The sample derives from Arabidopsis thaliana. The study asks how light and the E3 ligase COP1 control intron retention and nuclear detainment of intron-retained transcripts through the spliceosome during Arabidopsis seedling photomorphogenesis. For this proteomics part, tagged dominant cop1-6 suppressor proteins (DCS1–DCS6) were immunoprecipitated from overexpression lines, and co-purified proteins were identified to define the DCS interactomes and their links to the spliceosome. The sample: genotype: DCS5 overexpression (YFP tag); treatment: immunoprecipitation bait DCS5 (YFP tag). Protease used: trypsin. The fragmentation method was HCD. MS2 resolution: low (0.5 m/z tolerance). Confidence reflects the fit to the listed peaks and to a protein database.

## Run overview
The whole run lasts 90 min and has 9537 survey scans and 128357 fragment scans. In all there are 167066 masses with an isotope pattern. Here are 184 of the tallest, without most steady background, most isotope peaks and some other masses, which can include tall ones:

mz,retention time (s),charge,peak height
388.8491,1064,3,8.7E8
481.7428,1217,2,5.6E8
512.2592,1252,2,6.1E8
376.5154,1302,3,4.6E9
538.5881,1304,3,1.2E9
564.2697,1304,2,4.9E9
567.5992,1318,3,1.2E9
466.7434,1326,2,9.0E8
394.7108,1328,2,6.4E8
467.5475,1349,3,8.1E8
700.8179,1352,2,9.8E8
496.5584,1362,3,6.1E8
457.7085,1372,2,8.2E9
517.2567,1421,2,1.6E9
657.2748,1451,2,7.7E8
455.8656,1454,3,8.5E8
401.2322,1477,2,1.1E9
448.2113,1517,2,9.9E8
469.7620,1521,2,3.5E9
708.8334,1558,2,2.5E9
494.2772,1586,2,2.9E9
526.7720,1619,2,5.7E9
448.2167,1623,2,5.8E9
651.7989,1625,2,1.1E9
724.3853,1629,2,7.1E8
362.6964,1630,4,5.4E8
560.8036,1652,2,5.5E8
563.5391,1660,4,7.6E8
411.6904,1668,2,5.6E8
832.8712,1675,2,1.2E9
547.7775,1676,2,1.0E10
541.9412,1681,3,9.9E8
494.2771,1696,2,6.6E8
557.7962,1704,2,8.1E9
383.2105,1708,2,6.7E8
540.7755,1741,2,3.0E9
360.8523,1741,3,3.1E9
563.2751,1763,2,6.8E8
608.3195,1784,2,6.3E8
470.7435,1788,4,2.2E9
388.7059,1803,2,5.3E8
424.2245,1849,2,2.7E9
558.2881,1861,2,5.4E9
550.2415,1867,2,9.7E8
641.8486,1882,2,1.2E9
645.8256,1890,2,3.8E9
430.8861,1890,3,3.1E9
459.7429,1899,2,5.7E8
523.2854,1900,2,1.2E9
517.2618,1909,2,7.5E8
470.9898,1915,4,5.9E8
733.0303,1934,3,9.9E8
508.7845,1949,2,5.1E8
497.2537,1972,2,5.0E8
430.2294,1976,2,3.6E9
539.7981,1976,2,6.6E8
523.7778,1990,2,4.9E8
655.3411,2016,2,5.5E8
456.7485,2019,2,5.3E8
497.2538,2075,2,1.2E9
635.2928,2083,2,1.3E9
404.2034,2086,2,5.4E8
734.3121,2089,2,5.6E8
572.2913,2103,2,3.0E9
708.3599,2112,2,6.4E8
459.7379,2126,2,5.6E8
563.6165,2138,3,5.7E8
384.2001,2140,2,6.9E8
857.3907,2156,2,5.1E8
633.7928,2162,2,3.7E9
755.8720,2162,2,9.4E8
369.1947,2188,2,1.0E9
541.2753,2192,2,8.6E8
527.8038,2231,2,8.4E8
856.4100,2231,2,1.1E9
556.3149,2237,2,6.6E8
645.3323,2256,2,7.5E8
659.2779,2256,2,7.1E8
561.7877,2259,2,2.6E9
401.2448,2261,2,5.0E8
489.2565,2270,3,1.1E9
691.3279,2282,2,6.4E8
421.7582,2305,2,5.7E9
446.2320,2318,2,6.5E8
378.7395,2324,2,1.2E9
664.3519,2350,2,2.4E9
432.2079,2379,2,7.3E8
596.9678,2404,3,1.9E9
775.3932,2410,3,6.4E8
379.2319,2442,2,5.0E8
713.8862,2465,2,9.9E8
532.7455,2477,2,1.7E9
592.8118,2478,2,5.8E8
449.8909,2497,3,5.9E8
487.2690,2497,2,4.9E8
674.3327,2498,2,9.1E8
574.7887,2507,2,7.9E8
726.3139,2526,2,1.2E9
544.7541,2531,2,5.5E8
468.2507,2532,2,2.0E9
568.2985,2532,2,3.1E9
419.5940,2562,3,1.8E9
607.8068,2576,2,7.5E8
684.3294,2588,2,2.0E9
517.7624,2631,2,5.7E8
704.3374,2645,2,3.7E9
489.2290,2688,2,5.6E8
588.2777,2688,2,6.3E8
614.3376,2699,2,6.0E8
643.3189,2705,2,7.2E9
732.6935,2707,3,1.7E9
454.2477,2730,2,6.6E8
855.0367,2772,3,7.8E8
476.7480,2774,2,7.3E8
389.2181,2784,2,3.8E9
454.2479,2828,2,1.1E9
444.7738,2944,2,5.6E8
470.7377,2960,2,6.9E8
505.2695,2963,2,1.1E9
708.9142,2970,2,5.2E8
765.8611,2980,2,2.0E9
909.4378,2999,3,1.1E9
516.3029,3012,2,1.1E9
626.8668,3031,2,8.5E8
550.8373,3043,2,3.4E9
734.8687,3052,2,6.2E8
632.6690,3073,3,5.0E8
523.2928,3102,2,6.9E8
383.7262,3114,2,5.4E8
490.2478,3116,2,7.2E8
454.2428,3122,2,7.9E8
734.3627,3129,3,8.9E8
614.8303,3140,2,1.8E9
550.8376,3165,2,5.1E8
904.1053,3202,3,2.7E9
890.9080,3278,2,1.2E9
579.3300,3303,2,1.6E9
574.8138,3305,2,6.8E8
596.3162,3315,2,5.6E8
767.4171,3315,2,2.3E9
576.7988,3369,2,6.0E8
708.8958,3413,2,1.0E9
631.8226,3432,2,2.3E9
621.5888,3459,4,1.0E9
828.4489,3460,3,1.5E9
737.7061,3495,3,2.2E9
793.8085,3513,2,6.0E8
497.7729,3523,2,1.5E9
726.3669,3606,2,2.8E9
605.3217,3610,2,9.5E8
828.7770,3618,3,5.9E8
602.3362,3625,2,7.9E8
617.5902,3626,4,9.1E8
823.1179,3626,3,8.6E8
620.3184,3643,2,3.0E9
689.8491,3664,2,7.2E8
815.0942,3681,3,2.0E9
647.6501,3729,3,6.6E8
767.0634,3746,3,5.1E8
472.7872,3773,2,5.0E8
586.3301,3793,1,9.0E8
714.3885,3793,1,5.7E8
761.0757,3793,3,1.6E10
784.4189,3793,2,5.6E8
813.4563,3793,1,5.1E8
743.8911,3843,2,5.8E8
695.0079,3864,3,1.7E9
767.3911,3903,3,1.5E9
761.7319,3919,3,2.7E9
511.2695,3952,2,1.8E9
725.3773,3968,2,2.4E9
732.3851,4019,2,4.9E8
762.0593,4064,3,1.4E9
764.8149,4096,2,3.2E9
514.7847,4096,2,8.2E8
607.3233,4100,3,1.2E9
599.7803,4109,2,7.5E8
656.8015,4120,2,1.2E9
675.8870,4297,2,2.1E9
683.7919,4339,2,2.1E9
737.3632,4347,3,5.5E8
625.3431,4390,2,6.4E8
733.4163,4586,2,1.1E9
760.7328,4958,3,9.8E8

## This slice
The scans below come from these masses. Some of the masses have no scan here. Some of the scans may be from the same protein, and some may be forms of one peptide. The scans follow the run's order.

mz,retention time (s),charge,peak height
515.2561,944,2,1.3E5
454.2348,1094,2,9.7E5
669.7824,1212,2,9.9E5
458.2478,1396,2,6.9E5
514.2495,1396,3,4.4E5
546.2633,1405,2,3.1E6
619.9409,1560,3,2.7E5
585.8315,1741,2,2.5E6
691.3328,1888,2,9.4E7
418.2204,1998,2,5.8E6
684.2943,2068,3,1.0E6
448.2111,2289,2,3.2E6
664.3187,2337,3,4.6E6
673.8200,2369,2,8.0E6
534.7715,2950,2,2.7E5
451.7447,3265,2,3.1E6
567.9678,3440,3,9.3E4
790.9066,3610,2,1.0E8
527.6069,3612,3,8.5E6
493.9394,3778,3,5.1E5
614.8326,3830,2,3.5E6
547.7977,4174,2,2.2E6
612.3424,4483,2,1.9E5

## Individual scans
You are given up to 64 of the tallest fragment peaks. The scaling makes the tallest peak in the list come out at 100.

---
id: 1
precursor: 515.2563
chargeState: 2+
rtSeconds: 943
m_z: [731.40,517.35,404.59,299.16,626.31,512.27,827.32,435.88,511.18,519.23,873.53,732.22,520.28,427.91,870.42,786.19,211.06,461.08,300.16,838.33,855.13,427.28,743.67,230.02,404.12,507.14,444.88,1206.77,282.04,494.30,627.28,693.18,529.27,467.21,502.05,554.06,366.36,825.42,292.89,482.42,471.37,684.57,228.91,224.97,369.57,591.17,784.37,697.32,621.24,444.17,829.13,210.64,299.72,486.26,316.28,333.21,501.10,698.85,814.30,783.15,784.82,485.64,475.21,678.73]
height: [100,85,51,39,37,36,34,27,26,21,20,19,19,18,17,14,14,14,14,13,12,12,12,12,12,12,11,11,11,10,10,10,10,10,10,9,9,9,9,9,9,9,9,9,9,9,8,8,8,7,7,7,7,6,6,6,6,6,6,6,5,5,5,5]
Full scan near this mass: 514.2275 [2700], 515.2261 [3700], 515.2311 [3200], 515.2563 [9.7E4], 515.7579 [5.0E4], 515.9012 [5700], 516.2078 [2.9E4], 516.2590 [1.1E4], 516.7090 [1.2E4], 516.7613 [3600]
Hits: {"AARPDDASAR": "99%"}
Fragment matches:
- 333.21: y3
- 404.12: y4
- 519.23: y5
- 731.40: y7
- 366.36: y7^2
- 444.17: y8^2
- 299.16: b3
- 511.18: b5
- 626.31: b6
- 697.32: b7
- 784.37: b8
- 316.28: y3-17
- 501.10: y5-18
- 870.42: y8-17
- 282.04: b3-17
- 494.30: b5-17
- 838.33: b9-17
- 627.28: b6 13C
- 732.22: y7 13C

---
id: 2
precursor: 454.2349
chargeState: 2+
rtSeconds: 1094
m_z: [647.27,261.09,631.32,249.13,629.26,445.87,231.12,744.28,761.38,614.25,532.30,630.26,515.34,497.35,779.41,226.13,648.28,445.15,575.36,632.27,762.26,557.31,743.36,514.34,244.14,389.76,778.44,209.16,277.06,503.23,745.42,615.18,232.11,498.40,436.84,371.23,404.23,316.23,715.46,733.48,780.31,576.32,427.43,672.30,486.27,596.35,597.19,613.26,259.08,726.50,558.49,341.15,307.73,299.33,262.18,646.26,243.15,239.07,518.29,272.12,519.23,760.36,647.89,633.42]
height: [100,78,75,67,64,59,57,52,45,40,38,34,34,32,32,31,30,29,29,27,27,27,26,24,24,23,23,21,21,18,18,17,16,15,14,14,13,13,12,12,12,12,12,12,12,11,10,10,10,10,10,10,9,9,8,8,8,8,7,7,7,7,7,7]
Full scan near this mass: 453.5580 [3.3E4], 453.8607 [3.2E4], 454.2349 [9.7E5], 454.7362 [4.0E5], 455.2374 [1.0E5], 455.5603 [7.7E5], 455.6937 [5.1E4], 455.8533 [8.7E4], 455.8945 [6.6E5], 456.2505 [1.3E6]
Hits: {"EFVRDNK": "99%"}
Fragment matches:
- 261.09: y2
- 532.30: y4
- 631.32: y5
- 316.23: y5^2
- 778.44: y6
- 389.76: y6^2
- 277.06: b2
- 647.27: b5
- 761.38: b6
- 243.15: y2-18
- 244.14: y2-17
- 760.36: y6-18
- 259.08: b2-18
- 629.26: b5-18
- 743.36: b6-18
- 249.13: a2
- 514.34: b4-18 or y4-18
- 445.15: precursor-18^2
- 630.26: b5-18 13C
- 632.27: y5 13C
- 762.26: b6 13C

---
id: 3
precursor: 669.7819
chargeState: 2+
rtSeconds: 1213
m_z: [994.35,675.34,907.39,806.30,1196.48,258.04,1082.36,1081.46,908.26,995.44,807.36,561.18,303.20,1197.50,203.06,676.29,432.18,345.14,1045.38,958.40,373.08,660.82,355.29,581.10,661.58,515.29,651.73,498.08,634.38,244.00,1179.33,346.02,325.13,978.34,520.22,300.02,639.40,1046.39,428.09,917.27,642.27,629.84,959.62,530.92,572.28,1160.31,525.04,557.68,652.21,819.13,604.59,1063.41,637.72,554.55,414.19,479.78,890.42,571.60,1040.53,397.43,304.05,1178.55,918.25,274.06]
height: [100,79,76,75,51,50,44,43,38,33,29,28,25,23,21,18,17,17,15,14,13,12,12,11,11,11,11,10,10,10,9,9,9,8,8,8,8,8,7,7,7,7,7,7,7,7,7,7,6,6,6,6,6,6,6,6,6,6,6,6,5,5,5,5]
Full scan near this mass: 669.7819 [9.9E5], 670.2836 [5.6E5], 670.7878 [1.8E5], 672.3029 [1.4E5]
Hits: {"AADSSTMNEEQR": "99%"}
Fragment matches:
- 303.20: y2
- 561.18: y4
- 675.34: y5
- 806.30: y6
- 907.39: y7
- 994.35: y8
- 1081.46: y9
- 1196.48: y10
- 634.38: y11^2
- 258.04: b3
- 345.14: b4
- 1063.41: y9-18
- 1178.55: y10-18
- 515.29: b6-18
- 432.18: b5 or y3
- 660.82: precursor-18^2
- 676.29: y5 13C
- 807.36: y6 13C
- 908.26: y7 13C
- 995.44: y8 13C
- 1197.50: y10 13C

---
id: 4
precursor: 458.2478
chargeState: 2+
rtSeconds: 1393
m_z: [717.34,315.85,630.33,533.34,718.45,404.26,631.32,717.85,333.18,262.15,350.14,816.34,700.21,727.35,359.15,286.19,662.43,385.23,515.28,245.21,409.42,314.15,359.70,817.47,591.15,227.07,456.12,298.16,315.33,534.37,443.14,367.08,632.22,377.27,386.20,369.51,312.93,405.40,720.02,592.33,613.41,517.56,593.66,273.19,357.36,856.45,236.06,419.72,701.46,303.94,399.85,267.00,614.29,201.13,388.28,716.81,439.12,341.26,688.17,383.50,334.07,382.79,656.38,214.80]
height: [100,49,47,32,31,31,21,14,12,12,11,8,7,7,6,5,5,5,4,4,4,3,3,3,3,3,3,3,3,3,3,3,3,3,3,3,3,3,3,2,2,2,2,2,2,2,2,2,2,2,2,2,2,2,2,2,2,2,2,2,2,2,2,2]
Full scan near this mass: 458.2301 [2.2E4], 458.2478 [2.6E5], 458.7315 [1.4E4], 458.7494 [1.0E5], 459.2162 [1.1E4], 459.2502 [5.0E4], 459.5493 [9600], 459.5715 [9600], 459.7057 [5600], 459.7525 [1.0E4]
Hits: {"VVSPEAASR": "99%"}
Fragment matches:
- 262.15: y2
- 333.18: y3
- 404.26: y4
- 533.34: y5
- 630.33: y6
- 315.85: y6^2
- 717.34: y7
- 359.15: y7^2
- 816.34: y8
- 286.19: b3
- 245.21: y2-17
- 515.28: y5-18
- 350.14: y7-18^2
- 405.40: y4 13C
- 534.37: y5 13C
- 631.32: y6 13C
- 817.47: y8 13C

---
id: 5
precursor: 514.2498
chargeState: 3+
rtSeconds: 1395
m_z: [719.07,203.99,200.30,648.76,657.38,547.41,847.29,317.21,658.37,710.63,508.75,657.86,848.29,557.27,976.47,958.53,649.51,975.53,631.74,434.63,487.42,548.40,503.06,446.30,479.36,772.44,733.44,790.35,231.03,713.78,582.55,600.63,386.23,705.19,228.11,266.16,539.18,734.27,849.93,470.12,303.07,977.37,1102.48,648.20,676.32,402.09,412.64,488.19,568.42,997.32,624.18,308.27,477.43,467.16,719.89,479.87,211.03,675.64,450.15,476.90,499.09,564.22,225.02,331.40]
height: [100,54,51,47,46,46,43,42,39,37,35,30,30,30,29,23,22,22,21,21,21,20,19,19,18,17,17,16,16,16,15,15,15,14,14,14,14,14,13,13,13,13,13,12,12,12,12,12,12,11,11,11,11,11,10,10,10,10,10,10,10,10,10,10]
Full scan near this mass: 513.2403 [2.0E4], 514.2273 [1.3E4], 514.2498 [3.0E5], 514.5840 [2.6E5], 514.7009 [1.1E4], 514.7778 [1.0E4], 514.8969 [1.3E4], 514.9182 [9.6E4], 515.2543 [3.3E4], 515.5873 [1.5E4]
Hits: {"NLNSHQGGGETEIGK": "99%"}
Fragment matches:
- 203.99: y2
- 317.21: y3
- 446.30: y4
- 547.41: y5
- 676.32: y6
- 733.44: y7
- 790.35: y8
- 847.29: y9
- 975.53: y10
- 557.27: y11^2
- 600.63: y12^2
- 657.38: y13^2
- 713.78: y14^2
- 228.11: b2
- 211.03: b2-17
- 200.30: a2
- 848.29: y9 13C

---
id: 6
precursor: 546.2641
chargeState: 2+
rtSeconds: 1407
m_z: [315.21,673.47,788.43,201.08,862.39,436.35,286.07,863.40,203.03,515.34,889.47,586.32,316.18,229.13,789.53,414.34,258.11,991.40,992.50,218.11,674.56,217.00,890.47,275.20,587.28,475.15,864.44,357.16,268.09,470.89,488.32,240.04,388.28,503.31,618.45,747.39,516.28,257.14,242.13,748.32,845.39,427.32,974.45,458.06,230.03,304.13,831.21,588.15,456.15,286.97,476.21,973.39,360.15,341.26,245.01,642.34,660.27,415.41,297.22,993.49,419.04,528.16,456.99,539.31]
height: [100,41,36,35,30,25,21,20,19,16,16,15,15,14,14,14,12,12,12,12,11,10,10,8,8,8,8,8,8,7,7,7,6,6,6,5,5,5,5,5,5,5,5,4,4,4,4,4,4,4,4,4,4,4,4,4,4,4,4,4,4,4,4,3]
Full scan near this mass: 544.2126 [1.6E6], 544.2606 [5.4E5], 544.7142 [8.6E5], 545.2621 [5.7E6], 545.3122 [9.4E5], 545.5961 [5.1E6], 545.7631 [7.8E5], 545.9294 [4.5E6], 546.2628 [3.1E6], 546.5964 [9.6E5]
Hits: {"DSTDSATVPAK": "99%"}
Fragment matches:
- 218.11: y2
- 315.21: y3
- 414.34: y4
- 515.34: y5
- 258.11: y5^2
- 586.32: y6
- 673.47: y7
- 788.43: y8
- 889.47: y9
- 203.03: b2
- 304.13: b3
- 297.22: y3-18
- 436.35: y9-18^2
- 286.07: b3-18
- 660.27: b7-18
- 415.41: y4 13C
- 516.28: y5 13C
- 674.56: y7 13C
- 789.53: y8 13C
- 890.47: y9 13C

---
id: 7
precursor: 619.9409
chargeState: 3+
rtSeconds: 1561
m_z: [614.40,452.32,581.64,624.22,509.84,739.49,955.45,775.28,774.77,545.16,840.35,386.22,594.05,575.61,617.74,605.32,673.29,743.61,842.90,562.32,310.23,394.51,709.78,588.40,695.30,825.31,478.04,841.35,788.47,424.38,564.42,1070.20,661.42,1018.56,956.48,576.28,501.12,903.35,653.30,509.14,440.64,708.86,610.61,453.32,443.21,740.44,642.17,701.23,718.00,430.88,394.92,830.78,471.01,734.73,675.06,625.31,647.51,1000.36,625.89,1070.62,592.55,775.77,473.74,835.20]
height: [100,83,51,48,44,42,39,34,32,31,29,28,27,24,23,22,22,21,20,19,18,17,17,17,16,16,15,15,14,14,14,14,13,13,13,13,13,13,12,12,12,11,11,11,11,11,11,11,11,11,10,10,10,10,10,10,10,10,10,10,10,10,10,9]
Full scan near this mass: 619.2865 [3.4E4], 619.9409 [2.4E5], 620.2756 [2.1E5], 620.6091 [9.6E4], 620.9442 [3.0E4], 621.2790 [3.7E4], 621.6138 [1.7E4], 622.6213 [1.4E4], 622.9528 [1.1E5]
Hits: {"DGRTDKDDDTDSLNYK": "99%"}
Fragment matches:
- 310.23: y2
- 624.22: y5
- 739.49: y6
- 840.35: y7
- 955.45: y8
- 581.64: y15^3
- 545.16: b5
- 673.29: b6
- 903.35: b8
- 452.32: b8^2
- 509.84: b9^2
- 617.74: b11^2
- 661.42: b12^2
- 718.00: b13^2
- 775.28: b14^2
- 1000.36: b9-18
- 625.31: y5 13C
- 740.44: y6 13C
- 841.35: y7 13C
- 956.48: y8 13C

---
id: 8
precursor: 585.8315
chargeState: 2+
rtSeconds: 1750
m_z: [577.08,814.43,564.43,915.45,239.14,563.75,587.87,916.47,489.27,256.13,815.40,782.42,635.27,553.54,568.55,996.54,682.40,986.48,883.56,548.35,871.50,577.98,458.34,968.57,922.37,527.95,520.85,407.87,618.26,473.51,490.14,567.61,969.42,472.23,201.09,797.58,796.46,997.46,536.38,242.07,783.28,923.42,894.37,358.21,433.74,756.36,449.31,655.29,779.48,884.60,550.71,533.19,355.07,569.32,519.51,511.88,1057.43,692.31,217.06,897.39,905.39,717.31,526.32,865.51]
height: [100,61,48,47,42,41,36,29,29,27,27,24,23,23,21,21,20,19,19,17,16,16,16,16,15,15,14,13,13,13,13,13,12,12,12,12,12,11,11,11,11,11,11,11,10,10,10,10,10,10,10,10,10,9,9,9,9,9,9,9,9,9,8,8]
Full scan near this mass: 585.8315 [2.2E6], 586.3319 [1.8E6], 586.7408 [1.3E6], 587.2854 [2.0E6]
Hits: {"VRTPVENSLR": "99%"}
Fragment matches:
- 489.27: y4
- 618.26: y5
- 717.31: y6
- 814.43: y7
- 407.87: y7^2
- 915.45: y8
- 458.34: y8^2
- 256.13: b2
- 682.40: b6
- 796.46: b7
- 883.56: b8
- 996.54: b9
- 358.21: y3-17
- 472.23: y4-17
- 239.14: b2-17
- 865.51: b8-18
- 536.38: y9^2 or b5-17
- 577.08: precursor-18^2
- 815.40: y7 13C
- 884.60: b8 13C
- 916.47: y8 13C
- 997.46: b9 13C

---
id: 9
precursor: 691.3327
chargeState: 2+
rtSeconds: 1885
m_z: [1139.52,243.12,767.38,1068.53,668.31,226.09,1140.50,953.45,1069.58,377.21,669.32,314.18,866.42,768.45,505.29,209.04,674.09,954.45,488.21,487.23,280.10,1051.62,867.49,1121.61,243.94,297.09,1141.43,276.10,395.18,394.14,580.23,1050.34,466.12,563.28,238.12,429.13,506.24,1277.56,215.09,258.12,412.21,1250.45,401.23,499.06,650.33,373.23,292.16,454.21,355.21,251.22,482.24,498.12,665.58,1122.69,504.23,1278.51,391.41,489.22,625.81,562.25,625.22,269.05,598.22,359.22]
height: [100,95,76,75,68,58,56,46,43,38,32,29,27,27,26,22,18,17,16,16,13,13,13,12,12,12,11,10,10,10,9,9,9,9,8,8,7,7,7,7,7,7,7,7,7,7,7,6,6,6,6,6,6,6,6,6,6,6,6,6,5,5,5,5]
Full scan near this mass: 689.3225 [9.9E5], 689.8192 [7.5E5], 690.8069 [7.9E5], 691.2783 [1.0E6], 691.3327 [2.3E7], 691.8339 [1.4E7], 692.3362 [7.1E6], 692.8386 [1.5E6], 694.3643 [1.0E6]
Hits: {"NQADSVVYQTEK": "99%"}
Fragment matches:
- 276.10: y2
- 377.21: y3
- 505.29: y4
- 668.31: y5
- 767.38: y6
- 866.42: y7
- 953.45: y8
- 1068.53: y9
- 1139.52: y10
- 243.12: b2
- 314.18: b3
- 429.13: b4
- 258.12: y2-18
- 359.22: y3-18
- 487.23: y4-18
- 650.33: y5-18
- 1121.61: y10-18
- 226.09: b2-17
- 297.09: b3-17
- 412.21: b4-17
- 498.12: b5-18
- 499.06: b5-17
- 598.22: b6-17
- 215.09: a2
- 401.23: a4
- 488.21: a5 or y4-17
- 506.24: y4 13C
- 669.32: y5 13C
- 768.45: y6 13C
- 867.49: y7 13C
- 954.45: y8 13C
- 1069.58: y9 13C
- 1122.69: y10-18 13C
- 1140.50: y10 13C

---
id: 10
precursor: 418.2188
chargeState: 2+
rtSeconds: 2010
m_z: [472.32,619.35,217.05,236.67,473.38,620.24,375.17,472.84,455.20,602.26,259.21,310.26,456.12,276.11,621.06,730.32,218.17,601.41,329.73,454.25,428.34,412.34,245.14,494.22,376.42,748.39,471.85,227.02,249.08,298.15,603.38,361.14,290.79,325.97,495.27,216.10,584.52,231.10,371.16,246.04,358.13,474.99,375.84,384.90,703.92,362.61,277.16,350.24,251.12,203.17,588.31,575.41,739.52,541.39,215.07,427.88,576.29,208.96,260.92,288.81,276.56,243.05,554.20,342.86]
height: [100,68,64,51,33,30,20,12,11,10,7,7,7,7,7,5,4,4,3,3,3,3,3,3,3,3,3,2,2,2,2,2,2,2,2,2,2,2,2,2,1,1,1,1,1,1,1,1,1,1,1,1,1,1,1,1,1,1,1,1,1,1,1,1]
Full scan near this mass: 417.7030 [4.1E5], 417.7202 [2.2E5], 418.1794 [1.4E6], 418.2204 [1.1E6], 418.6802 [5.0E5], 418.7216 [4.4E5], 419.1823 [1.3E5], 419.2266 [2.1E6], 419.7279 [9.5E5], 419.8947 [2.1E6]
Hits: {"SEFPVTR": "99%"}
Fragment matches:
- 276.11: y2
- 375.17: y3
- 472.32: y4
- 236.67: y4^2
- 619.35: y5
- 310.26: y5^2
- 748.39: y6
- 217.05: b2
- 259.21: y2-17
- 454.25: y4-18
- 455.20: y4-17
- 601.41: y5-18
- 602.26: y5-17
- 730.32: y6-18
- 603.38: y5-17 13C
- 620.24: y5 13C

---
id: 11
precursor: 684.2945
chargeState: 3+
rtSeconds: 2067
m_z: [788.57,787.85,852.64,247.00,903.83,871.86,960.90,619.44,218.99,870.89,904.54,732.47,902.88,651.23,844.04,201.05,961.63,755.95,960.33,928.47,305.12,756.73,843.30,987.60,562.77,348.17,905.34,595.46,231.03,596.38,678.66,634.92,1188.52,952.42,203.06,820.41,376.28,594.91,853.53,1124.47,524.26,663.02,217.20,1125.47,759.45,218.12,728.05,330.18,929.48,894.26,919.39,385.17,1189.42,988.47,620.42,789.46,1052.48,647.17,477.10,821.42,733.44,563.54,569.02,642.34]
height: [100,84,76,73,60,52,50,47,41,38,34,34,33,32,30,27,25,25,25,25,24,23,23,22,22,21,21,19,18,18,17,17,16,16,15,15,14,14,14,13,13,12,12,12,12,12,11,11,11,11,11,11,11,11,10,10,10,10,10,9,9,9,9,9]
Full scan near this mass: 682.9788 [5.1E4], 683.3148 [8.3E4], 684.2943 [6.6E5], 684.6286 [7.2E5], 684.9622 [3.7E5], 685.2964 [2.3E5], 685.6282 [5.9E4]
Hits: {"MDTEGSEIHM(+15.99)GDLGGEASAK": "99%"}
Fragment matches:
- 305.12: y3
- 376.28: y4
- 619.44: y7
- 732.47: y8
- 904.54: y10
- 1188.52: y12
- 594.91: y12^2
- 759.45: y15^2
- 787.85: y16^2
- 852.64: y17^2
- 902.88: y18^2
- 960.90: y19^2
- 247.00: b2
- 348.17: b3
- 477.10: b4
- 330.18: b3-18
- 218.99: a2
- 651.23: y13^2 or b12-18^2
- 678.66: precursor-18^3
- 620.42: y7 13C
- 733.44: y8 13C
- 905.34: y10 13C
- 1189.42: y12 13C

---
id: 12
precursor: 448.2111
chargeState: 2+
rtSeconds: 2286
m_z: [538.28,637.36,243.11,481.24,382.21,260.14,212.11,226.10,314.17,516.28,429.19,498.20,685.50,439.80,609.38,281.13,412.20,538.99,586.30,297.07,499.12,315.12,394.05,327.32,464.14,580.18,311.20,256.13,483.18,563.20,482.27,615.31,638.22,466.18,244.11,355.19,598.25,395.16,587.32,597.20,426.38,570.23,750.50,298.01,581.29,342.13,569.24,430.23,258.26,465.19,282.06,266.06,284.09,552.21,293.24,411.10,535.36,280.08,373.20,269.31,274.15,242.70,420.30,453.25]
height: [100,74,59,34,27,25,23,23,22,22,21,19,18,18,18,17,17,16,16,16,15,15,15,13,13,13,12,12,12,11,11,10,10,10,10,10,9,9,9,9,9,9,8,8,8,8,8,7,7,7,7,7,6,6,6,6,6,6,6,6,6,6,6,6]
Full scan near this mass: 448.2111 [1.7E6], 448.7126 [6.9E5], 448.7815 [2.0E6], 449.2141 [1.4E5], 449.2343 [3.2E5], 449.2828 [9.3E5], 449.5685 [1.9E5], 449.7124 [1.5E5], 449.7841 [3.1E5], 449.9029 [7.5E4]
Relative to scan 9, the neutral mass is about 486.24 Da lighter. Shared peaks include that scan's b2, b3 and b4. Moved by the same mass: that scan's y6 to 281.13 (y2 here).
Hits: {"NQADSVVY": "98%"}
Fragment matches:
- 281.13: y2
- 243.11: b2
- 314.17: b3
- 429.19: b4
- 516.28: b5
- 615.31: b6
- 226.10: b2-17
- 297.07: b3-17
- 411.10: b4-18
- 412.20: b4-17
- 498.20: b5-18
- 598.25: b6-17
- 430.23: b4 13C

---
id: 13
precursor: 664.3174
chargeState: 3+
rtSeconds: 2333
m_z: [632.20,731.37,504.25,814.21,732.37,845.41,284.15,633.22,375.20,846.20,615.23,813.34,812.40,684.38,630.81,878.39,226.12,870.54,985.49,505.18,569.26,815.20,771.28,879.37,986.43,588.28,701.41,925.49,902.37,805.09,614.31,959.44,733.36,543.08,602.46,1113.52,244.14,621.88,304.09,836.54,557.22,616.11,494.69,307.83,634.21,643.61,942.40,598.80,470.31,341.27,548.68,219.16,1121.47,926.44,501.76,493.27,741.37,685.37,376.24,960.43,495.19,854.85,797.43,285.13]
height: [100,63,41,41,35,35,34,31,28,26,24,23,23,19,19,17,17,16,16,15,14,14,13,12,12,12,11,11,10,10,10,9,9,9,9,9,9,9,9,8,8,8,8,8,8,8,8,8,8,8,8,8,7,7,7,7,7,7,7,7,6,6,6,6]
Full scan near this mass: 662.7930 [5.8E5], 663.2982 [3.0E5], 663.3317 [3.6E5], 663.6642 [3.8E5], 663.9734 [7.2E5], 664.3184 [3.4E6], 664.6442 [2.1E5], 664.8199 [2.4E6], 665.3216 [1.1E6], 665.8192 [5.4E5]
Hits: {"STLPKDEVDQM(+15.99)VQEAER": "99%"}
Fragment matches:
- 304.09: y2
- 375.20: y3
- 504.25: y4
- 632.20: y5
- 731.37: y6
- 878.39: y7
- 1121.47: y9
- 845.41: y14^2
- 902.37: y15^2
- 771.28: b7
- 870.54: b8
- 985.49: b9
- 493.27: b9^2
- 1113.52: b10
- 557.22: b10^2
- 630.81: b11^2
- 615.23: y5-17
- 494.69: y8-18^2
- 284.15: b3-18
- 621.88: b11-18^2
- 614.31: y5-18 or a6
- 376.24: y3 13C
- 505.18: y4 13C
- 616.11: y5-17 13C
- 633.22: y5 13C
- 732.37: y6 13C
- 879.37: y7 13C
- 986.43: b9 13C

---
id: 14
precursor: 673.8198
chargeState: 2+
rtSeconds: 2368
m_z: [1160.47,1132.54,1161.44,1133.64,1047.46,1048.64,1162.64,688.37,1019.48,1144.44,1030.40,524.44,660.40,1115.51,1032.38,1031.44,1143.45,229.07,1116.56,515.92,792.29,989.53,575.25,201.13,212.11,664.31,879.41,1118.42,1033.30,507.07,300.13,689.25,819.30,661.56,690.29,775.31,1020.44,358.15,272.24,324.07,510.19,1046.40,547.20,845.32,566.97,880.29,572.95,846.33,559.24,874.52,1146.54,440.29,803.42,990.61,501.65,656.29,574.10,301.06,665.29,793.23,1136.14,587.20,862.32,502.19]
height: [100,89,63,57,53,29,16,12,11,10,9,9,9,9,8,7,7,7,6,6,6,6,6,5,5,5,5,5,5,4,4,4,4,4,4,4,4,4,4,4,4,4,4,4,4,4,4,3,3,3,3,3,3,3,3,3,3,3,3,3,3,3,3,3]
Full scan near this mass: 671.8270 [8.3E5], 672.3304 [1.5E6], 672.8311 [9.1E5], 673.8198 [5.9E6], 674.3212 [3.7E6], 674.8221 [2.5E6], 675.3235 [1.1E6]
Hits: unidentified

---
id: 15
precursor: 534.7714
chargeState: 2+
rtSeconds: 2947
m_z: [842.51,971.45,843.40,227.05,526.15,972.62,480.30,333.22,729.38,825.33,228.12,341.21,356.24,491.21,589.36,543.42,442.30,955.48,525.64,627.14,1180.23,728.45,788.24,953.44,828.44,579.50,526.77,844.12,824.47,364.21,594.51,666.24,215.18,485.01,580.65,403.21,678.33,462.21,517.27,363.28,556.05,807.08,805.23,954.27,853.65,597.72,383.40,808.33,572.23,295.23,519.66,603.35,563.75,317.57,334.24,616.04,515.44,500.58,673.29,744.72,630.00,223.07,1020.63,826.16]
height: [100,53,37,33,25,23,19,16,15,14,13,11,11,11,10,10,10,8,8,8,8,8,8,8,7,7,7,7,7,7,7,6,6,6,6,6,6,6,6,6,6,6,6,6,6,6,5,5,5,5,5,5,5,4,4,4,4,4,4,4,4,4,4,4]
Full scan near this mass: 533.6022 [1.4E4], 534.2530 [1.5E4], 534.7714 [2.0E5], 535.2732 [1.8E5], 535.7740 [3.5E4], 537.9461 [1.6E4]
Hits: {"PENTFFSVK": "99%"}
Fragment matches:
- 333.22: y3
- 480.30: y4
- 728.45: y6
- 842.51: y7
- 971.45: y8
- 227.05: b2
- 341.21: b3
- 442.30: b4
- 589.36: b5
- 462.21: y4-18
- 824.47: y7-18
- 953.44: y8-18
- 572.23: b5-17
- 525.64: precursor-18^2
- 843.40: y7 13C
- 954.27: y8-18 13C
- 972.62: y8 13C

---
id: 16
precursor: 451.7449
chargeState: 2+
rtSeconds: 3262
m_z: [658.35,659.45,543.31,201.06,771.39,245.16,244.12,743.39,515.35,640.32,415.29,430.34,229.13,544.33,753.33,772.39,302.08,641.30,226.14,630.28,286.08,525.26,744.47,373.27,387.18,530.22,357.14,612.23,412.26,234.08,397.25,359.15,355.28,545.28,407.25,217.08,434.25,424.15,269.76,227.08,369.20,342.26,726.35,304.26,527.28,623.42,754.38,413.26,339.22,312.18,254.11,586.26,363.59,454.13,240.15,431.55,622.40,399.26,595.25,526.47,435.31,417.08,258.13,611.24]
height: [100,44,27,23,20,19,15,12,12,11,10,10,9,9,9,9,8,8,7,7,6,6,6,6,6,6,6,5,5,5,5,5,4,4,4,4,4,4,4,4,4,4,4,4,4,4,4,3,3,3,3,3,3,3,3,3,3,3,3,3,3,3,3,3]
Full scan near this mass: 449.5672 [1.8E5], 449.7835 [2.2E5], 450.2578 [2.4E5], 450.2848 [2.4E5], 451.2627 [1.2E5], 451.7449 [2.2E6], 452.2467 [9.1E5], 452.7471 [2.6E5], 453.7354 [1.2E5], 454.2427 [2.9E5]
Hits: {"KDEGIDLL": "99%"}
Fragment matches:
- 245.16: y2
- 244.12: b2
- 373.27: b3
- 430.34: b4
- 543.31: b5
- 658.35: b6
- 771.39: b7
- 342.26: y3-18
- 226.14: b2-18
- 355.28: b3-18
- 412.26: b4-18
- 525.26: b5-18
- 640.32: b6-18
- 753.33: b7-18
- 515.35: a5
- 743.39: a7
- 544.33: b5 13C
- 772.39: b7 13C

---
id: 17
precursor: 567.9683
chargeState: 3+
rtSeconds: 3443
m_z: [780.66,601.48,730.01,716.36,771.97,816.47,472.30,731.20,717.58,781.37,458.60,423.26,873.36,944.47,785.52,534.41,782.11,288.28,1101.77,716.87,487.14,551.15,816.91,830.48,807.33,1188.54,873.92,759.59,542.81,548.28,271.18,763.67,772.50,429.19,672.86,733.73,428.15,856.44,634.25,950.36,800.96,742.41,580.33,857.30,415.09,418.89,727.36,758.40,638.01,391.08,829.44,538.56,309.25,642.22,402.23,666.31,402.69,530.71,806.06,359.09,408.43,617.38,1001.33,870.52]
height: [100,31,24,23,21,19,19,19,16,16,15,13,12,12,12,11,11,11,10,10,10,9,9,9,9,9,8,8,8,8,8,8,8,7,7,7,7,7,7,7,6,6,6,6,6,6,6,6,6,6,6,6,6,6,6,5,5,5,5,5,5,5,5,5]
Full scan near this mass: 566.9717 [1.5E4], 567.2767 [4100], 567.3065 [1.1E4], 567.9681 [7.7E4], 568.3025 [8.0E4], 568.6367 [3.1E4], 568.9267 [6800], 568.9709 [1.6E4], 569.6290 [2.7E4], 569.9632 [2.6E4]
Hits: {"AATNRPFDLDEAIIR": "99%"}
Fragment matches:
- 288.28: y2
- 472.30: y4
- 601.48: y5
- 716.36: y6
- 829.44: y7
- 944.47: y8
- 1188.54: y10
- 672.86: y11^2
- 730.01: y12^2
- 487.14: y12^3
- 780.66: y13^2
- 758.40: b7
- 873.36: b8
- 551.15: b10^2
- 271.18: y2-17
- 856.44: b8-17

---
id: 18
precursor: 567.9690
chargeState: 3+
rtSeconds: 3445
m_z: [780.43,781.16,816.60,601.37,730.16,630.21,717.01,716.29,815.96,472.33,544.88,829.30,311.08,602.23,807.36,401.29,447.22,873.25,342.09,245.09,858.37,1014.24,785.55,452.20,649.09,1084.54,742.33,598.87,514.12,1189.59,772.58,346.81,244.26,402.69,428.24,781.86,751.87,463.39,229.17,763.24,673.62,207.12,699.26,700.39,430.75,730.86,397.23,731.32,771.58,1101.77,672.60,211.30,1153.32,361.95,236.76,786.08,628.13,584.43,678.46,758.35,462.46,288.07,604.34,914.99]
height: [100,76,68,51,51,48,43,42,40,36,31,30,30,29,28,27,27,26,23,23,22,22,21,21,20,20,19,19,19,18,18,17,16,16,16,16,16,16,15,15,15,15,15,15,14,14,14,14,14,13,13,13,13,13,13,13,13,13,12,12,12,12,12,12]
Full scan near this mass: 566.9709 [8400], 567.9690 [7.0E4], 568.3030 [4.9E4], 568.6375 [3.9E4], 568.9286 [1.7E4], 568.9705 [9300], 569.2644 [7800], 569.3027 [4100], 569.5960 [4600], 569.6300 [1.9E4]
Same precursor as scan 17 and at about the same time. Shared peaks include that scan's b8, y2, y4, y5, y6, y7, y12^2 and y13^2.
Hits: {"AATNRPFDLDEAIIR": "99%"}
Fragment matches:
- 288.07: y2
- 401.29: y3
- 472.33: y4
- 236.76: y4^2
- 601.37: y5
- 716.29: y6
- 829.30: y7
- 730.16: y12^2
- 780.43: y13^2
- 815.96: y14^2
- 244.26: b3
- 514.12: b5
- 758.35: b7
- 873.25: b8
- 428.24: b8-18^2

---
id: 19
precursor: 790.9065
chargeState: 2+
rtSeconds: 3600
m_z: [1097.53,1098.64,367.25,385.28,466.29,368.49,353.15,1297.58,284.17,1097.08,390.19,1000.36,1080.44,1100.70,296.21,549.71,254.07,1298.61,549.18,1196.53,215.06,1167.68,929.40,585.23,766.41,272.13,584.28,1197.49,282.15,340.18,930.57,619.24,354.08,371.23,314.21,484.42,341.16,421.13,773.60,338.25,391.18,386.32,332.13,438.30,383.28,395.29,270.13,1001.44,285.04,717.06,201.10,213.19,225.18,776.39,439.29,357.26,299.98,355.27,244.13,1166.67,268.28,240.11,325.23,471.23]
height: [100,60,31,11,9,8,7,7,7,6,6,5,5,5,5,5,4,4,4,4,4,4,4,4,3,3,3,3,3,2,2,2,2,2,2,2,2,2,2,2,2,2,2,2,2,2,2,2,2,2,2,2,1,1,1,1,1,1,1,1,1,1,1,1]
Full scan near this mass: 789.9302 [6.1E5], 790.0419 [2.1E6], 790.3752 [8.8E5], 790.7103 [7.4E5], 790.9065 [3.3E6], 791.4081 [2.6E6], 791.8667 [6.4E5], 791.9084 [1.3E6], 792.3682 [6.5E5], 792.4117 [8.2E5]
Hits: {"AVITVPAYFNDSQR": "99%"}
Fragment matches:
- 390.19: y3
- 619.24: y5
- 766.41: y6
- 929.40: y7
- 1000.36: y8
- 1097.53: y9
- 549.18: y9^2
- 1196.53: y10
- 1297.58: y11
- 284.17: b3
- 385.28: b4
- 1080.44: y9-17
- 367.25: b4-18
- 466.29: b5-18
- 386.32: b4 13C
- 391.18: y3 13C
- 930.57: y7 13C
- 1001.44: y8 13C
- 1098.64: y9 13C
- 1197.49: y10 13C
- 1298.61: y11 13C

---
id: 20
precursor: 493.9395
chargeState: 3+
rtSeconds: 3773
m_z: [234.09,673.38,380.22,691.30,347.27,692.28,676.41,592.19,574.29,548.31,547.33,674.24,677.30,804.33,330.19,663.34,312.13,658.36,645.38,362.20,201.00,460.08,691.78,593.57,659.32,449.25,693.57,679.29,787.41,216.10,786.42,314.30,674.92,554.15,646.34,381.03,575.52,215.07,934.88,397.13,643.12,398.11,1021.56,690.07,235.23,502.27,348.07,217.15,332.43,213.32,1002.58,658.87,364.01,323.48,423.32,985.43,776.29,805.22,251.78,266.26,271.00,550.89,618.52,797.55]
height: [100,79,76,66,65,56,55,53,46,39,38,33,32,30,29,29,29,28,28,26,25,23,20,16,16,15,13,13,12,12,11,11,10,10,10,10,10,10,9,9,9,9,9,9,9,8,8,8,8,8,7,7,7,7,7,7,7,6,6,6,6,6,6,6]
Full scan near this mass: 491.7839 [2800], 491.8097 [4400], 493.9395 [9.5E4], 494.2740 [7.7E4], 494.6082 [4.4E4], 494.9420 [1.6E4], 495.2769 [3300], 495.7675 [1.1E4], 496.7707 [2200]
Hits: {"ELHPDVLESIISK": "99%"}
Fragment matches:
- 234.09: y2
- 347.27: y3
- 547.33: y5
- 676.41: y6
- 502.27: y9^2
- 550.89: y10^2
- 380.22: b3
- 592.19: b5
- 691.30: b6
- 804.33: b7
- 216.10: y2-18
- 362.20: b3-18
- 574.29: b5-18
- 786.42: b7-18
- 1002.58: b9-18
- 215.07: a2
- 449.25: a4
- 658.36: b12-18^2 or y6-18
- 381.03: b3 13C
- 677.30: y6 13C
- 805.22: b7 13C

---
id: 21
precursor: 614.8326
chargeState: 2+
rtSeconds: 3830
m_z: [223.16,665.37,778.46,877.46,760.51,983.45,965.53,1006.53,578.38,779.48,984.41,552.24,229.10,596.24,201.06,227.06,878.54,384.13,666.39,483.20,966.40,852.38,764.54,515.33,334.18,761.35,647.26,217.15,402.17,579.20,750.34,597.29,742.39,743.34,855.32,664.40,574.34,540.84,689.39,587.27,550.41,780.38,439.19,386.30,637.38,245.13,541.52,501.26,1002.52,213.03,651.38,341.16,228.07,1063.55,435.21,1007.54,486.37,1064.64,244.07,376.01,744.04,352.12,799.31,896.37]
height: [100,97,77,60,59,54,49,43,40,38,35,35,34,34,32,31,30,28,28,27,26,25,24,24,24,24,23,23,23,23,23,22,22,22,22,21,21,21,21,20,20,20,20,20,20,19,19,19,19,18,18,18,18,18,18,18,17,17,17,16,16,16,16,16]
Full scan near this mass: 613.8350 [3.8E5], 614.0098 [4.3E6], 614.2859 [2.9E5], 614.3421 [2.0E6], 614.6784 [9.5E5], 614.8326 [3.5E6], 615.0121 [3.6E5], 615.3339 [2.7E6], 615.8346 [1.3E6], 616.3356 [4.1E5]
Hits: {"ILVDHSIVEGF": "99%"}
Fragment matches:
- 223.16: y2
- 352.12: y3
- 651.38: y6
- 1002.52: y9
- 227.06: b2
- 578.38: b5
- 665.37: b6
- 778.46: b7
- 877.46: b8
- 1006.53: b9
- 1063.55: b10
- 334.18: y3-18
- 647.26: b6-18
- 637.38: a6
- 666.39: b6 13C
- 779.48: b7 13C
- 878.54: b8 13C
- 1007.54: b9 13C

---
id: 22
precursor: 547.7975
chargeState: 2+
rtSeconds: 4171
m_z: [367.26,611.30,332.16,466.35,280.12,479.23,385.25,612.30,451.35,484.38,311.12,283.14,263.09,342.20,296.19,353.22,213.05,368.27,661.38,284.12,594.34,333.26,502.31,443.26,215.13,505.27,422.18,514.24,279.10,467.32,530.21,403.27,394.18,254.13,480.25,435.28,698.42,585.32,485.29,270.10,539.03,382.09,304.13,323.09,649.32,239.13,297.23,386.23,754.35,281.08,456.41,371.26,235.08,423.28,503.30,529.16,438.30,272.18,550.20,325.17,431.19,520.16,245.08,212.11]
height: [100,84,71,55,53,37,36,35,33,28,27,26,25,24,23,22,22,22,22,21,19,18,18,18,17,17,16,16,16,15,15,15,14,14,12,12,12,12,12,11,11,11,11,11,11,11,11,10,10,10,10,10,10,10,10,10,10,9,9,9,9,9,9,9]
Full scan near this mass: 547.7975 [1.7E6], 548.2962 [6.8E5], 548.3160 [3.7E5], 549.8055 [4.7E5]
Against scan 19, this peptide measures about 486.22 Da lighter. Shared peaks include scan 19's b4. Shifted by that mass: that scan's y6 to 280.12 (y2 here), y7 to 443.26 (y3 here), y8 to 514.24 (y4 here), y9 to 611.30 (y5 here).
Hits: {"AVITVPAYFN": "99%"}
Fragment matches:
- 280.12: y2
- 443.26: y3
- 514.24: y4
- 611.30: y5
- 385.25: b4
- 484.38: b5
- 263.09: y2-17
- 367.26: b4-18
- 466.35: b5-18
- 539.03: precursor-18^2
- 368.27: b4-18 13C
- 386.23: b4 13C
- 467.32: b5-18 13C
- 485.29: b5 13C
- 612.30: y5 13C

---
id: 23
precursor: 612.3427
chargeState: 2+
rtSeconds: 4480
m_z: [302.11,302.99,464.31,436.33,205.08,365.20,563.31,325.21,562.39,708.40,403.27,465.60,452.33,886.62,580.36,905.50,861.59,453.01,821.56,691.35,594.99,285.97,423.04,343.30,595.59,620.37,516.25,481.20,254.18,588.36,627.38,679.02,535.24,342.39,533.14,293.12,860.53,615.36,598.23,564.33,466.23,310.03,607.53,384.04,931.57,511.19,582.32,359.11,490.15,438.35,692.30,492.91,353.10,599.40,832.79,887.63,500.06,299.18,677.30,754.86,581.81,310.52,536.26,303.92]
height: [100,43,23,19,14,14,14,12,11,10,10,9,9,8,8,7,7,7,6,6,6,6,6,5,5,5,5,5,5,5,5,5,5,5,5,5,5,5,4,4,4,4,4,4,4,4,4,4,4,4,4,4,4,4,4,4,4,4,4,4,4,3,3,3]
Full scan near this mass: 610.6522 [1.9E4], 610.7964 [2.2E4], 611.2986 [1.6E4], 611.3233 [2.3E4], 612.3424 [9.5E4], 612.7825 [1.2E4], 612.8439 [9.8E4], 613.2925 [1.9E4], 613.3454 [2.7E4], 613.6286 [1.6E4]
Hits: {"QPVGVVGAITPW": "99%"}
Fragment matches:
- 205.08: y1
- 302.11: y2
- 403.27: y3
- 516.25: y4
- 325.21: b3
- 481.20: b5
- 580.36: b6
- 708.40: b8
- 821.56: b9
- 365.20: b4-17
- 464.31: b5-17
- 562.39: b6-18
- 563.31: b6-17
- 620.37: b7-17
- 691.35: b8-17
- 905.50: b10-17
- 564.33: b6-17 13C

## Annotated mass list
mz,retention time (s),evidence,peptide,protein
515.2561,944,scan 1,AARPDDASAR,NCA1
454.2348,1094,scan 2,EFVRDNK,HSP70-6 (or a close relative)
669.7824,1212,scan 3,AADSSTMNEEQR,NUP1
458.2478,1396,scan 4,VVSPEAASR,PUR5
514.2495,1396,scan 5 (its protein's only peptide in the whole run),NLNSHQGGGETEIGK,ATG18H (rests on one peptide)
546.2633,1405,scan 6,DSTDSATVPAK,NCA1
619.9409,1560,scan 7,DGRTDKDDDTDSLNYK,PUR5
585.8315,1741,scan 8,VRTPVENSLR,HSP70-6 (or a close relative)
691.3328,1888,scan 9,NQADSVVYQTEK,HSP70-6 (or a close relative)
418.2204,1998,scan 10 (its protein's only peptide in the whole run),SEFPVTR,Glycine-rich protein (Q9C9N4) (rests on one peptide)
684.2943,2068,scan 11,MDTEGSEIHM(+15.99)GDLGGEASAK,PKP1
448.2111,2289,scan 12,NQADSVVY,HSP70-6 (or a close relative)
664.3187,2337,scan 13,STLPKDEVDQM(+15.99)VQEAER,HSP70-6
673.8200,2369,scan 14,unassigned,-
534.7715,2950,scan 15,PENTFFSVK,HSP70-6 (or a close relative)
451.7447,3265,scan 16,KDEGIDLL,HSP70-6 (or a close relative)
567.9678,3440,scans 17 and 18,AATNRPFDLDEAIIR,hypothetical protein (A0A7G2F677)
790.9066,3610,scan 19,AVITVPAYFNDSQR,HSP70-6 (or a close relative)
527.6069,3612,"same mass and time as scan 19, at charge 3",AVITVPAYFNDSQR,HSP70-6 (or a close relative)
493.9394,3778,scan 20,ELHPDVLESIISK,GYRBC
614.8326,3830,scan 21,ILVDHSIVEGF,BFRUCT3
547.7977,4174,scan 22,AVITVPAYFN,HSP70-6 (or a close relative)
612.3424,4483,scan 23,QPVGVVGAITPW,ALDH5F1

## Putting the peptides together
- Scans 1 and 6: 2 peptides of Protein NCA1 (NCA1, Q9M2V1). These scans cover residues 36-45 and 81-91 of its 405 residues.
- Scans 2, 8, 9, 12, 13, 15, 16, 19 and 22: 9 peptides of Heat shock 70 kDa protein 6, chloroplastic (HSP70-6, Q9STW6). These scans cover residues 138-146, 214-227, 317-324, 387-396, 517-523, 576-592 and 608-619 of its 718 residues. 8 of the peptides could also come from a close relative.
- Scans 4 and 7: 2 peptides of Phosphoribosylformylglycinamidine cyclo-ligase, chloroplastic (PUR5, Q05728). These scans cover residues 54-69 and 354-362 of its 389 residues.